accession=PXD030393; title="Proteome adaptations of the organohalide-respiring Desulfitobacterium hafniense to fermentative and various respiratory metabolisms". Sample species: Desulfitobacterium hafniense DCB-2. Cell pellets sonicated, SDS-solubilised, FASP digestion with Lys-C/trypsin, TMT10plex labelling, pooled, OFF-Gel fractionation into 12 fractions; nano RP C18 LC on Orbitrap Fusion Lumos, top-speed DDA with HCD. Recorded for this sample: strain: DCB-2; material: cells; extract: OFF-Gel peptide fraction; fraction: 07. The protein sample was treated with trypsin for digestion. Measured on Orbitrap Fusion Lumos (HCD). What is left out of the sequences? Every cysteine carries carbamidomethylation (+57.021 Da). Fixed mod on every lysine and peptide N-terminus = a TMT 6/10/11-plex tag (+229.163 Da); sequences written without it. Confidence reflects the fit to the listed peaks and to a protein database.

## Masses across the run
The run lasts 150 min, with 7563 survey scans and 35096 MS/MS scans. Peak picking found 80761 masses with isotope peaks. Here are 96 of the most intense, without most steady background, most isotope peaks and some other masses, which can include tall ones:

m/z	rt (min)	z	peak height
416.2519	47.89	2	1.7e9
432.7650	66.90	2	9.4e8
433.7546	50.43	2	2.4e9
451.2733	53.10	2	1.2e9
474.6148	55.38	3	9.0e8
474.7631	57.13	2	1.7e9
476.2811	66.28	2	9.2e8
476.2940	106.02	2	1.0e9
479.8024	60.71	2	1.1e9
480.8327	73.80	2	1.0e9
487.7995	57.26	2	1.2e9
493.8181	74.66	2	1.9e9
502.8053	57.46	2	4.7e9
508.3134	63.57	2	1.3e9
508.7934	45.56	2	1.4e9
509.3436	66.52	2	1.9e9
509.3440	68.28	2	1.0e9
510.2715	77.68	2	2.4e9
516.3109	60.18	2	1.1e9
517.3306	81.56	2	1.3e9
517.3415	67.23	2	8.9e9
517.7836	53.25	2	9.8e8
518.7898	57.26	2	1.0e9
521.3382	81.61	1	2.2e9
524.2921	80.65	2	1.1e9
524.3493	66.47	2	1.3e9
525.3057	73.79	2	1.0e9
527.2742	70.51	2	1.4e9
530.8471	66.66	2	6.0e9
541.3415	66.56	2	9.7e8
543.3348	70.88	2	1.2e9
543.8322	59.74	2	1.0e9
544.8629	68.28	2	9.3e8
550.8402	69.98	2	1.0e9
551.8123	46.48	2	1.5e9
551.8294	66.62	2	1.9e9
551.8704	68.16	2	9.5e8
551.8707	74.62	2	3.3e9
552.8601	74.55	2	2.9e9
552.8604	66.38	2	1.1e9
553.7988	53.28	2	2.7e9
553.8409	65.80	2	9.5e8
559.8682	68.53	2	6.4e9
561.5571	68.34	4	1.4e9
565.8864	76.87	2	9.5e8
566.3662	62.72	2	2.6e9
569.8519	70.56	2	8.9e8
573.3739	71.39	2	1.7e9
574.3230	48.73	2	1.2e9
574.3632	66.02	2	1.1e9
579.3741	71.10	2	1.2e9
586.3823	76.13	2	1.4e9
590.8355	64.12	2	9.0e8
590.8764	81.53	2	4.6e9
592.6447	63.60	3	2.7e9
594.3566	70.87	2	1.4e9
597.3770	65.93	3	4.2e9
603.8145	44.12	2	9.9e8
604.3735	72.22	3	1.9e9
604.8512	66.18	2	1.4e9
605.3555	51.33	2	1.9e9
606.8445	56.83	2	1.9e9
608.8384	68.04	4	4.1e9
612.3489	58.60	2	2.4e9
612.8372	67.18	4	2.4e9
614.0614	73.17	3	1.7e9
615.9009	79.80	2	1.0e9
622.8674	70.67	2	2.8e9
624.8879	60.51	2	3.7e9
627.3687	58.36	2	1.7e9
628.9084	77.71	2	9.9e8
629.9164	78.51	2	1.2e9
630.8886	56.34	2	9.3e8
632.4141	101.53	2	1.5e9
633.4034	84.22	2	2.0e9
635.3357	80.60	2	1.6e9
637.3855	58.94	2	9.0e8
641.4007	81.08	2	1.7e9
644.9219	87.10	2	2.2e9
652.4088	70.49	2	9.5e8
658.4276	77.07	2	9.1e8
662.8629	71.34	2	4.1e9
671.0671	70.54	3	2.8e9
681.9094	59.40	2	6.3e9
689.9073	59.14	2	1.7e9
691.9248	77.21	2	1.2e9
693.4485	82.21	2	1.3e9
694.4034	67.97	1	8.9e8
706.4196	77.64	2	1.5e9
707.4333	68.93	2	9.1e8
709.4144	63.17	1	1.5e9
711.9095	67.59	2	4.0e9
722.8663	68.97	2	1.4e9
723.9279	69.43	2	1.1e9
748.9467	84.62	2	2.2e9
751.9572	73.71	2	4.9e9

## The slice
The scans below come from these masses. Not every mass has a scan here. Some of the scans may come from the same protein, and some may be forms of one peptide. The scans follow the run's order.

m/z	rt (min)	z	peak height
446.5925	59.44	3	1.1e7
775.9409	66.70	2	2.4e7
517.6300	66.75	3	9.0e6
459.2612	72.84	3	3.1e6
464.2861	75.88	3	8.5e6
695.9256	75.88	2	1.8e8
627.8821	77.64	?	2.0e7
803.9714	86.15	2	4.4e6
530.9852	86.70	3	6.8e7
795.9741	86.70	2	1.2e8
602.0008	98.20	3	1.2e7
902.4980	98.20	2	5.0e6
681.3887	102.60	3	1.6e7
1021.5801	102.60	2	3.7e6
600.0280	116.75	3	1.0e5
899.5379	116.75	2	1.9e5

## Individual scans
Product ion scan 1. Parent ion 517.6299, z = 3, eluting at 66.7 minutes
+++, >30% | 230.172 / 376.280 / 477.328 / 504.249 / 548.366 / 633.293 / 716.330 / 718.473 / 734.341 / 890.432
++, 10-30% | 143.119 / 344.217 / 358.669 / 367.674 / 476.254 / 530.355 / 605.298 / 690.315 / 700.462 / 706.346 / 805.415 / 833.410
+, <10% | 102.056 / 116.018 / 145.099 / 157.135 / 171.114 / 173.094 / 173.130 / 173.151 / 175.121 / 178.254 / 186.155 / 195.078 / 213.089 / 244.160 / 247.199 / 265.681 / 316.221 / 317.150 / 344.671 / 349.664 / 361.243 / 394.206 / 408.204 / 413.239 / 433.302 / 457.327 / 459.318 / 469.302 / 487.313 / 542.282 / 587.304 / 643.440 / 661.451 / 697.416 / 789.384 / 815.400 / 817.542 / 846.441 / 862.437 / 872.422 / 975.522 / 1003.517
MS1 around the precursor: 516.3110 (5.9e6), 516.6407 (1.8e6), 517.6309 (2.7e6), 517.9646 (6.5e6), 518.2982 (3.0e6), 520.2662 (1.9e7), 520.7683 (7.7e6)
Fragment assignments:
ion	m/z
y1	376.280
y2	477.328
y3	548.366
y4	661.451
y5	718.473
y6	817.542
b1	344.217
b2	504.249
b3	633.293
b4	734.341
b5	833.410
b6	890.432
b7	1003.517
y2-H2O	459.318
y3-H2O	530.355
y3-H2O(2+)	265.681
y4-H2O	643.440
y5-H2O	700.462
b4-H2O	716.330
b5-H2O	815.400
b6-H2O	872.422
a1	316.221
a2	476.254
a3	605.298
a4	706.346
a5	805.415
a6	862.437
a7	975.522
internal GI-CO	143.119
internal AT-CO	145.099
internal GI	171.114
internal AT	173.094
immonium E	102.056
cleaved tag	230.172
Shortlist:
1. NCETVGIATK, probability 0.99
Protein: Bifunctional protein FolD (folD, B8FUX8)

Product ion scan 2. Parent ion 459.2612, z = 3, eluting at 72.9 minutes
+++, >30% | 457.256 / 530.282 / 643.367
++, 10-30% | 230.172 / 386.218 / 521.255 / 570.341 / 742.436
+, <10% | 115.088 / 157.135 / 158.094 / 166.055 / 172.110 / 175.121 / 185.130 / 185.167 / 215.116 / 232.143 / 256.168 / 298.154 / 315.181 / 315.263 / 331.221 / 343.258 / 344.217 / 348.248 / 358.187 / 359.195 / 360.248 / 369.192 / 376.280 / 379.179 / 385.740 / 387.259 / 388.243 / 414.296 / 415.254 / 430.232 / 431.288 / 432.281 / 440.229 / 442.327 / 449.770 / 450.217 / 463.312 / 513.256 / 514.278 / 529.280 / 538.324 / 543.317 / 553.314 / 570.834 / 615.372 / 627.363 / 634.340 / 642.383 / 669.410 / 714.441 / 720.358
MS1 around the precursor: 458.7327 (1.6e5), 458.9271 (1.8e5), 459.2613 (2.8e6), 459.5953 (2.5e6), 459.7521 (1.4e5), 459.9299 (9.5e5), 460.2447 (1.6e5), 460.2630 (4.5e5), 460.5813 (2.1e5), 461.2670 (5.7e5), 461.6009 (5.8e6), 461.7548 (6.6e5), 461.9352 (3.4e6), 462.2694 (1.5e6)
Fragment assignments:
ion	m/z
y1	175.121
y2	232.143
y3	379.179
y4	450.217
y5	521.255
y6	634.340
b1	344.217
b2	415.254
b3	530.282
b4	643.367
b5	742.436
y1-NH3	158.094
y2-NH3	215.116
y3-CH4SO	315.181
y4-CH4SO	386.218
y5-CH4SO	457.256
y6-CH4SO	570.341
y7-CH4SO	669.410
b3-NH3	513.256
a2	387.259
a4	615.372
a5	714.441
internal IA-CO	157.135
internal IA	185.130
internal IAA	256.168
cleaved tag	230.172
Shortlist:
1. NADIVIAAM[Oxidation]GR, probability 0.99
Protein: Bifunctional protein FolD (folD, B8FUX8)

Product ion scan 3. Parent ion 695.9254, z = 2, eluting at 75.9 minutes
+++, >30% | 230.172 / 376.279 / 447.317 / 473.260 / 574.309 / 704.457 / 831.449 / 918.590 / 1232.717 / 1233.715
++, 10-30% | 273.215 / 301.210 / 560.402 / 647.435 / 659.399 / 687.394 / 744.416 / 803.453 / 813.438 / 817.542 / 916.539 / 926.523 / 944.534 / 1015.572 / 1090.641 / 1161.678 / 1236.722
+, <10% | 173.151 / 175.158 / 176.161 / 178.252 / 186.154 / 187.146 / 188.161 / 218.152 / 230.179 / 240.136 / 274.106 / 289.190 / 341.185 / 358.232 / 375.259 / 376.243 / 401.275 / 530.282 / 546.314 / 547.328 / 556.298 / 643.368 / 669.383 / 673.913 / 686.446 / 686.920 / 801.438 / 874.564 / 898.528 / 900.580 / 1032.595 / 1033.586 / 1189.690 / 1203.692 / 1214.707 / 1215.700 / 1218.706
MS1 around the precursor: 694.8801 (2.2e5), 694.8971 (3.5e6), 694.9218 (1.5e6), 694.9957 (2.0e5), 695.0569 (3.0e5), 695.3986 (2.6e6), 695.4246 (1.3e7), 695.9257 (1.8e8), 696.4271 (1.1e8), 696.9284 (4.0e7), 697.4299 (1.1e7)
Fragment assignments:
ion	m/z
y1	376.279
y2	447.317
y3	560.402
y4	647.435
y5	704.457
y6	817.542
y7	918.590
y9	1090.641
b1	301.210
b2	358.232
b3	473.260
b4	574.309
b5	687.394
b6	744.416
b7	831.449
b8	944.534
b9	1015.572
y5-H2O	686.446
y7-H2O	900.580
b4-H2O	556.298
b5-H2O	669.383
b7-H2O	813.438
b8-H2O	926.523
a1	273.215
a4	546.314
a5	659.399
a7	803.453
a8	916.539
precursor-H2O(2+)	686.920
internal GDT	274.106
cleaved tag	230.172
Shortlist:
1. AGDTLGSIAK, probability 0.99
Protein: Peptidoglycan-binding LysM (Dhaf_2273, B8FSU3)

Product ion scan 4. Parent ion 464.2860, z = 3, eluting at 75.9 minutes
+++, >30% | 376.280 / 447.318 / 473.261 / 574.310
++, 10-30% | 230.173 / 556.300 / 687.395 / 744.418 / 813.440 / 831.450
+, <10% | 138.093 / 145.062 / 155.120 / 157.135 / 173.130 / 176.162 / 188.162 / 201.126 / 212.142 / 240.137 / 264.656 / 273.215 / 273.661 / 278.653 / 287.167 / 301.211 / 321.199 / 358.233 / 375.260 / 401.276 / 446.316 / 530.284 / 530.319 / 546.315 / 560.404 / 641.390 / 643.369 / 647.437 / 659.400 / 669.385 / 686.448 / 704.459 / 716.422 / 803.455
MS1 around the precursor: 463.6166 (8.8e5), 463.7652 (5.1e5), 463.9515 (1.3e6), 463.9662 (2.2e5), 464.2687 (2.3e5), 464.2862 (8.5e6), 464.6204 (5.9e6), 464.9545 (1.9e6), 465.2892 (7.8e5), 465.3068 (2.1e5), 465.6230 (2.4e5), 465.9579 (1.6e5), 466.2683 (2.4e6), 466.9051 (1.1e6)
The same neutral mass as scan 3, in a different charge state and at about the same time. Recurring here: that scan's b5, b6, b7, y1, y2, y3, y4 and y5.
Fragment assignments:
ion	m/z
y1	376.280
y2	447.318
y3	560.404
y4	647.437
y5	704.459
b1	301.211
b2	358.233
b3	473.261
b4	574.310
b5	687.395
b6	744.418
b7	831.450
y5-H2O	686.448
b4-H2O	556.300
b5-H2O	669.385
b7-H2O	813.440
a1	273.215
a4	546.315
a5	659.400
a6	716.422
a7	803.455
internal GS	145.062
internal SI-CO	173.130
internal SI	201.126
cleaved tag	230.173
Shortlist:
1. AGDTLGSIAK, probability 0.99
Protein: Peptidoglycan-binding LysM (Dhaf_2273, B8FSU3)

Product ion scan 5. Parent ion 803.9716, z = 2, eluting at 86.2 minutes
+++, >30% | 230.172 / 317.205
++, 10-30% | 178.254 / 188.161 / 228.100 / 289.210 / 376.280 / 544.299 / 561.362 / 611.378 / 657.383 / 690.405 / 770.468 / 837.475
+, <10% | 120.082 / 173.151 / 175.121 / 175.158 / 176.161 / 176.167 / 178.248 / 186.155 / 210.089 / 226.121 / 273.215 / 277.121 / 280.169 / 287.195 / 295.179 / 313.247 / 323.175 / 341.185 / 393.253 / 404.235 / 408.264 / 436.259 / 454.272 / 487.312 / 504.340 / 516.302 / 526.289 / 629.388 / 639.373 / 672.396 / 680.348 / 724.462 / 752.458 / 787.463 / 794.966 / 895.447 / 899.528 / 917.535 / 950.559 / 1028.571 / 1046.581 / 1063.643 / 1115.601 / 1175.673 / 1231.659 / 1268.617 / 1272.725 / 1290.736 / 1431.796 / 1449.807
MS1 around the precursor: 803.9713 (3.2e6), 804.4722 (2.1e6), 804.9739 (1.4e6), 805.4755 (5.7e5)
Fragment assignments:
ion	m/z
y1	376.280
y2	504.340
y3	561.362
y4	690.405
y5	837.475
y6	950.559
y7	1063.643
y9	1290.736
b1	317.205
b3	544.299
b4	657.383
b5	770.468
b6	917.535
b7	1046.581
b9	1231.659
y2-NH3	487.312
y4-H2O	672.396
y9-H2O	1272.725
b3-H2O	526.289
b4-H2O	639.373
b5-H2O	752.458
b6-H2O	899.528
b7-H2O	1028.571
a1	289.210
a3	516.302
a4	629.388
precursor-H2O(2+)	794.966
internal P[Oxidation]N	228.100
internal FE	277.121
internal P[Oxidation]NL	341.185
internal P[Oxidation]NLI	454.272
immonium F	120.082
cleaved tag	230.172
Shortlist:
1. SP[Oxidation]NLIFEGQK, probability 0.75
Protein: Peptidoglycan-binding LysM (Dhaf_2273, B8FSU3), if the peptide is right

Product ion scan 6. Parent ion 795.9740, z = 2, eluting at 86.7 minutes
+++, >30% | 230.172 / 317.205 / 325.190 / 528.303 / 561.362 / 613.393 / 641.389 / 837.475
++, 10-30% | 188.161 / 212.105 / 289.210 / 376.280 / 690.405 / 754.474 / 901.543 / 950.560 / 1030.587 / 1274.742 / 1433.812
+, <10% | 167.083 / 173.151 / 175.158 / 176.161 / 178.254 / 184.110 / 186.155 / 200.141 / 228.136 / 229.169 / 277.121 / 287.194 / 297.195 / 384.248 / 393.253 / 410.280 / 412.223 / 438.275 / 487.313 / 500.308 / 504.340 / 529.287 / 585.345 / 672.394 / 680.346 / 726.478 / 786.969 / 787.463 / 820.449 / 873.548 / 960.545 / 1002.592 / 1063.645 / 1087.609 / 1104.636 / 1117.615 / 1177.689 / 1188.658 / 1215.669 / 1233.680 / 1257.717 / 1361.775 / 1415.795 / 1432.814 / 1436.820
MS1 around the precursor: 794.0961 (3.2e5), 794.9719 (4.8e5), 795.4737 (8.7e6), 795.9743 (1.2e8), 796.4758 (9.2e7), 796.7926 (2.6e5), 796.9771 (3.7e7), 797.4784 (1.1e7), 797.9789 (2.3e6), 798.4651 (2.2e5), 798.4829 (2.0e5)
Fragment assignments:
ion	m/z
y1	376.280
y2	504.340
y3	561.362
y4	690.405
y5	837.475
y6	950.560
y7	1063.645
y8	1177.689
y9	1274.742
b1	317.205
b3	528.303
b4	641.389
b5	754.474
b6	901.543
b7	1030.587
b8	1087.609
b9	1215.669
y2-NH3	487.313
y4-H2O	672.394
y5-NH3	820.449
y9-NH3	1257.717
a1	289.210
a3	500.308
a4	613.393
a5	726.478
a6	873.548
a7	1002.592
precursor-H2O(2+)	786.969
precursor-NH3(2+)	787.463
internal PN-CO	184.110
internal NL-CO	200.141
internal PN	212.105
internal NL	228.136
internal FE	277.121
internal PNL	325.190
internal PNLI	438.275
internal PNLIF	585.345
cleaved tag	230.172
Shortlist:
1. SPNLIFEGQK, probability 0.99
Protein: Peptidoglycan-binding LysM (Dhaf_2273, B8FSU3)

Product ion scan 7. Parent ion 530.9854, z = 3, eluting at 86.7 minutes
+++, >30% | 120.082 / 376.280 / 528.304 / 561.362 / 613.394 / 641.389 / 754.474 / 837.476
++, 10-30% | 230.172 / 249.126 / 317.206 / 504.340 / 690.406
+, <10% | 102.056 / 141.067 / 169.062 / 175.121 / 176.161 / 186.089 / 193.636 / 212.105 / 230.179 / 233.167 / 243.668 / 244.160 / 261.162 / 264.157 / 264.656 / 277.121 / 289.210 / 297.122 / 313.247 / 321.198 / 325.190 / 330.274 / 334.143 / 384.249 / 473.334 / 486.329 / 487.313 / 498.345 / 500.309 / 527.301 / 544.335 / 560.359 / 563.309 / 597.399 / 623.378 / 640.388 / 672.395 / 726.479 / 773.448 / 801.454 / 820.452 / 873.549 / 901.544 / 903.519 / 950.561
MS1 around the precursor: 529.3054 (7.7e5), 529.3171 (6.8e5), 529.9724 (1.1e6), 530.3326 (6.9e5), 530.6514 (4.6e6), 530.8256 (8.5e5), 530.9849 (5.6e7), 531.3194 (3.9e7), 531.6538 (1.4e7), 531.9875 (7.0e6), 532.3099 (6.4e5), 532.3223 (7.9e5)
Same neutral mass as scan 6, in a different charge state and at about the same time. Shared peaks include that scan's b5, b6, y1, y2, y3, y4, y5 and y6.
Fragment assignments:
ion	m/z
y1	376.280
y2	504.340
y3	561.362
y4	690.406
y5	837.476
y6	950.561
b1	317.206
b3	528.304
b4	641.389
b5	754.474
b6	901.544
y2-H2O	486.329
y2-NH3	487.313
y2-NH3(2+)	244.160
y3-NH3	544.335
y4-H2O	672.395
y5-NH3	820.452
b4-H2O	623.378
a1	289.210
a3	500.309
a4	613.394
a5	726.479
a6	873.549
internal GQ	186.089
internal PN	212.105
internal IF-CO	233.167
internal FE-CO	249.126
internal IF	261.162
internal FE	277.121
internal PNL	325.190
internal FEG	334.143
immonium E	102.056
immonium F	120.082
cleaved tag	230.172
Shortlist:
1. SPNLIFEGQK, probability 0.99
Protein: Peptidoglycan-binding LysM (Dhaf_2273, B8FSU3)

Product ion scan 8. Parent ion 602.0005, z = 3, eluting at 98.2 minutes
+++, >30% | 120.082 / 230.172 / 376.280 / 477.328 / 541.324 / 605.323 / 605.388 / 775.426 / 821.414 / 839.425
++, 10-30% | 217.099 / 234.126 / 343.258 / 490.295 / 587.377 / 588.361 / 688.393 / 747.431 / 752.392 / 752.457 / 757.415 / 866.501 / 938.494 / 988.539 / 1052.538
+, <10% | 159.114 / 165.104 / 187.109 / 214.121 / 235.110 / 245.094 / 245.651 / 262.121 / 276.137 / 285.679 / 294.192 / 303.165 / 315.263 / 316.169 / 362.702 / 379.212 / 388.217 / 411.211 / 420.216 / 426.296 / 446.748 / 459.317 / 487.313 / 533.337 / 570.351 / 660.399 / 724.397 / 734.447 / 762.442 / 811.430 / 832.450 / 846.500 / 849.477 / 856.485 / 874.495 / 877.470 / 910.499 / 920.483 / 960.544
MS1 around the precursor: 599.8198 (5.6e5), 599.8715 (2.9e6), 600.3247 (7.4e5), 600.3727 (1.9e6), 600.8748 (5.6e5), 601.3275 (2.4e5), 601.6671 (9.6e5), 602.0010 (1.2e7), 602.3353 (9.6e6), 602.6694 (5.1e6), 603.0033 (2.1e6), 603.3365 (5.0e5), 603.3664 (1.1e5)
Fragment assignments:
ion	m/z
y1	376.280
y2	477.328
y3	605.388
y4	752.457
y5	866.501
b1	343.258
b2	490.295
b3	605.323
b4	752.392
b5	839.425
b6	938.494
b7	1052.538
y2-H2O	459.317
y3-H2O	587.377
y3-NH3	588.361
y3-H2O(2+)	294.192
y4-H2O	734.447
y5-NH3	849.477
b2-CH4SO	426.296
b3-CH4SO	541.324
b4-CH4SO	688.393
b5-CH4SO	775.426
b5-H2O	821.414
b6-CH4SO	874.495
b6-H2O	920.483
b7-CH4SO	988.539
a1	315.263
a4	724.397
a5	811.430
a6	910.499
internal SV-CO	159.114
internal SV	187.109
internal VN	214.121
internal FS-H2O	217.099
internal NF-CO	234.126
internal FS	235.110
internal NF	262.121
internal FQ	276.137
immonium F	120.082
cleaved tag	230.172
Shortlist:
1. LM[Oxidation]DFSVNFQTK, probability 0.99
Protein: Peptidoglycan-binding LysM (Dhaf_2273, B8FSU3)

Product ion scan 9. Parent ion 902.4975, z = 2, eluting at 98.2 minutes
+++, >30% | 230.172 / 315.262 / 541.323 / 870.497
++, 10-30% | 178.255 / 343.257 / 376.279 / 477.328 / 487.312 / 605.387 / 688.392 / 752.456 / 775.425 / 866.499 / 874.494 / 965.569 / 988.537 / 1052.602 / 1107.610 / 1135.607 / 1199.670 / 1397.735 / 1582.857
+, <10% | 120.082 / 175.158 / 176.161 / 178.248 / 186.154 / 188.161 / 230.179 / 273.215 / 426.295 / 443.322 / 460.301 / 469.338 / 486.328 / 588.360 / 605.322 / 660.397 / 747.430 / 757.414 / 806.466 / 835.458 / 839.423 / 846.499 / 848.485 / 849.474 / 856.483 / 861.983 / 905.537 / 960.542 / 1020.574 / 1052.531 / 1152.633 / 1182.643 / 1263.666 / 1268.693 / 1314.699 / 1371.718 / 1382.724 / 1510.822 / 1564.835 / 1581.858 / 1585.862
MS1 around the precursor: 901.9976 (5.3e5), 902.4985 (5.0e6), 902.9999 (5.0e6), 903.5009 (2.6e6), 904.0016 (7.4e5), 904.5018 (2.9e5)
The same neutral mass as scan 8, in a different charge state and at about the same time. Recurring here: that scan's b3, b5, b7, y1, y2, y3, y4 and y5.
Fragment assignments:
ion	m/z
y1	376.279
y2	477.328
y3	605.387
y4	752.456
y5	866.499
y6	965.569
y7	1052.602
y8	1199.670
y9	1314.699
b1	343.257
b3	605.322
b5	839.423
b7	1052.531
y2-NH3	460.301
y3-NH3	588.360
y5-H2O	848.485
y5-NH3	849.474
y8-NH3	1182.643
y10-CH4SO	1397.735
b2-CH4SO	426.295
b3-CH4SO	541.323
b4-CH4SO	688.392
b5-CH4SO	775.425
b6-CH4SO	874.494
b7-CH4SO	988.537
b8-CH4SO	1135.607
b9-CH4SO	1263.666
a1	315.262
precursor-CH4SO(2+)	870.497
immonium F	120.082
cleaved tag	230.172
Shortlist:
1. LM[Oxidation]DFSVNFQTK, probability 0.99
Protein: Peptidoglycan-binding LysM (Dhaf_2273, B8FSU3)

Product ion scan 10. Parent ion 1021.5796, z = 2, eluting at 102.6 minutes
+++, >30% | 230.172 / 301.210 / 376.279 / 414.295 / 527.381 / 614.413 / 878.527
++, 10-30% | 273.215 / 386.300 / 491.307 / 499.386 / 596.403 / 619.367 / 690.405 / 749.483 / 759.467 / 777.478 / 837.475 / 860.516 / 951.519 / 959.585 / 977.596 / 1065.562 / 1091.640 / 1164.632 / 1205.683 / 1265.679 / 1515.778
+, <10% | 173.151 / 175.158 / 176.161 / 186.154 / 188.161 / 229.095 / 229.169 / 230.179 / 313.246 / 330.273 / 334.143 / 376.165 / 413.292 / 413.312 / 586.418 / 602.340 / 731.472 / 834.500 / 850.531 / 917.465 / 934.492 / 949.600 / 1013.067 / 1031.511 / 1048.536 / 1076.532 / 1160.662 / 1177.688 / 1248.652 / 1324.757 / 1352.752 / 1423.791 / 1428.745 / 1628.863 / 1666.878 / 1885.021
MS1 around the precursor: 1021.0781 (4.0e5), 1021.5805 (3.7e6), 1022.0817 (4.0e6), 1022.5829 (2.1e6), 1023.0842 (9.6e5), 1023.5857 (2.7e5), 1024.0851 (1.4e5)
Fragment assignments:
ion	m/z
y1	376.279
y2	491.307
y3	619.367
y4	690.405
y5	837.475
y6	951.519
y7	1065.562
y8	1164.632
y9	1265.679
y10	1428.745
y11	1515.778
y12	1628.863
b1	301.210
b2	414.295
b3	527.381
b4	614.413
b5	777.478
b6	878.527
b7	977.596
b8	1091.640
b9	1205.683
b10	1352.752
b11	1423.791
b13	1666.878
y3-NH3	602.340
y6-NH3	934.492
y7-NH3	1048.536
y9-NH3	1248.652
b4-H2O	596.403
b5-H2O	759.467
b6-H2O	860.516
b7-H2O	959.585
a1	273.215
a2	386.300
a3	499.386
a4	586.418
a5	749.483
a6	850.531
a7	949.600
a9	1177.688
a10	1324.757
precursor-NH3(2+)	1013.067
internal NN	229.095
internal NNF	376.165
cleaved tag	230.172
Shortlist:
1. ALLSYTVNNFAQDK, probability 0.99
Protein: Peptidoglycan-binding LysM (Dhaf_2273, B8FSU3)

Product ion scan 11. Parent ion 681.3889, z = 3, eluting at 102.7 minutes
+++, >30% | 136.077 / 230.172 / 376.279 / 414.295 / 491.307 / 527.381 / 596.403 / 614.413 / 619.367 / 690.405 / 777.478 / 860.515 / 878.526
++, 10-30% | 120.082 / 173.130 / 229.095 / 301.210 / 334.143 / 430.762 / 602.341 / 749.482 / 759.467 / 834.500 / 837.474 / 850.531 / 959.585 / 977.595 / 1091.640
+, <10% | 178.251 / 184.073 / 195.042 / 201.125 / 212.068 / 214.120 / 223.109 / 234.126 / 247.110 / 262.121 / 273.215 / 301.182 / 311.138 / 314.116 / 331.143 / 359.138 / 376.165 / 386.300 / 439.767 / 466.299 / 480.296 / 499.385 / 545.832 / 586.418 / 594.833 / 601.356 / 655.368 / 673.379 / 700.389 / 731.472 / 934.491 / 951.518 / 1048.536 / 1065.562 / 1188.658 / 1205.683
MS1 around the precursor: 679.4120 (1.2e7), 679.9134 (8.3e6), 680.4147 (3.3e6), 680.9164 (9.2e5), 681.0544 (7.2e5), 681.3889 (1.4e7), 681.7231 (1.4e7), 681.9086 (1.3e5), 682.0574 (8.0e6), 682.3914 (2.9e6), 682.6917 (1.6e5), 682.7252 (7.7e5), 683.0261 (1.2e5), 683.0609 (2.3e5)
The same neutral mass as scan 10, in a different charge state and at about the same time. Recurring here: that scan's b9, y1, y2, y3, y4, y5, y6 and y7.
Fragment assignments:
ion	m/z
y1	376.279
y2	491.307
y3	619.367
y4	690.405
y5	837.474
y6	951.518
y7	1065.562
b1	301.210
b2	414.295
b3	527.381
b4	614.413
b5	777.478
b6	878.526
b7	977.595
b8	1091.640
b9	1205.683
y3-H2O	601.356
y3-NH3	602.341
y3-H2O(2+)	301.182
y4-NH3	673.379
y6-NH3	934.491
y7-NH3	1048.536
b4-H2O	596.403
b5-H2O	759.467
b6-H2O	860.515
b7-H2O	959.585
b9-NH3	1188.658
a1	273.215
a2	386.300
a3	499.385
a4	586.418
a5	749.482
a6	850.531
internal LS-CO	173.130
internal LS	201.125
internal VN	214.120
internal NN	229.095
internal NF-CO	234.126
internal NF	262.121
internal NNF	376.165
immonium F	120.082
immonium Y	136.077
cleaved tag	230.172
Shortlist:
1. ALLSYTVNNFAQDK, probability 0.99
Protein: Peptidoglycan-binding LysM (Dhaf_2273, B8FSU3)

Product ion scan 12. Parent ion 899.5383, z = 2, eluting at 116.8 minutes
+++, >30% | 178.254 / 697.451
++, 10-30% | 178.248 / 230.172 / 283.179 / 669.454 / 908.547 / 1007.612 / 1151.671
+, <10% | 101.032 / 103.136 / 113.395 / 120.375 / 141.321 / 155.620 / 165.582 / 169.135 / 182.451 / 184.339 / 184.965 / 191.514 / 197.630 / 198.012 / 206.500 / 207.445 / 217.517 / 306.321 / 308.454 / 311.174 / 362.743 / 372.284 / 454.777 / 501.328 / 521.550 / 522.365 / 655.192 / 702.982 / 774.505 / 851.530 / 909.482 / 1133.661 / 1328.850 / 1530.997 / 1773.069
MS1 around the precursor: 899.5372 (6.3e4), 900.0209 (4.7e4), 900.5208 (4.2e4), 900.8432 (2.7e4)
Fragment assignments:
ion	m/z
b3	501.328
b5	697.451
b7	851.530
b8	908.547
b9	1007.612
b11	1151.671
b11-H2O	1133.661
a2	372.284
a5	669.454
internal VPGG	311.174
cleaved tag	230.172
Shortlist:
1. GITPVPGGVGSVTTTIL, probability 0.90
Protein: Bifunctional protein FolD (folD, B8FUX8)

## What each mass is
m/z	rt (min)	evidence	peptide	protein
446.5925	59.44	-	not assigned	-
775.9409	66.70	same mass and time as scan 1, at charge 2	NCETVGIATK	folD
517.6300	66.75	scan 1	NCETVGIATK	folD
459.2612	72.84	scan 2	NADIVIAAM[Oxidation]GR	folD
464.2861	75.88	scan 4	AGDTLGSIAK	Peptidoglycan-binding LysM (B8FSU3)
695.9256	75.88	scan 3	AGDTLGSIAK	Peptidoglycan-binding LysM (B8FSU3)
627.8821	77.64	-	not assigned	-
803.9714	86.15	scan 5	SP[Oxidation]NLIFEGQK (uncertain)	Peptidoglycan-binding LysM (B8FSU3), if the peptide is right
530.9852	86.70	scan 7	SPNLIFEGQK	Peptidoglycan-binding LysM (B8FSU3)
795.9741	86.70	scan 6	SPNLIFEGQK	Peptidoglycan-binding LysM (B8FSU3)
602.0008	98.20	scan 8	LM[Oxidation]DFSVNFQTK	Peptidoglycan-binding LysM (B8FSU3)
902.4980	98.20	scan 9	LM[Oxidation]DFSVNFQTK	Peptidoglycan-binding LysM (B8FSU3)
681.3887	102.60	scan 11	ALLSYTVNNFAQDK	Peptidoglycan-binding LysM (B8FSU3)
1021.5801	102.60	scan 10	ALLSYTVNNFAQDK	Peptidoglycan-binding LysM (B8FSU3)
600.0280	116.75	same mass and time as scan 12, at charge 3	GITPVPGGVGSVTTTIL	folD
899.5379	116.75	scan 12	GITPVPGGVGSVTTTIL	folD

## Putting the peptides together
- Scans 1, 2 and 12: 3 peptides of Bifunctional protein FolD (folD, B8FUX8). These scans cover residues 55-64, 201-211 and 254-270 of its 281 residues.
- Scans 3, 4, 6, 7, 8, 9, 10 and 11: 4 peptides of Peptidoglycan-binding LysM (Dhaf_2273, B8FSU3). These scans cover residues 169-179, 221-234, 501-510 and 532-541 of its 546 residues. Scan 5 may belong here too.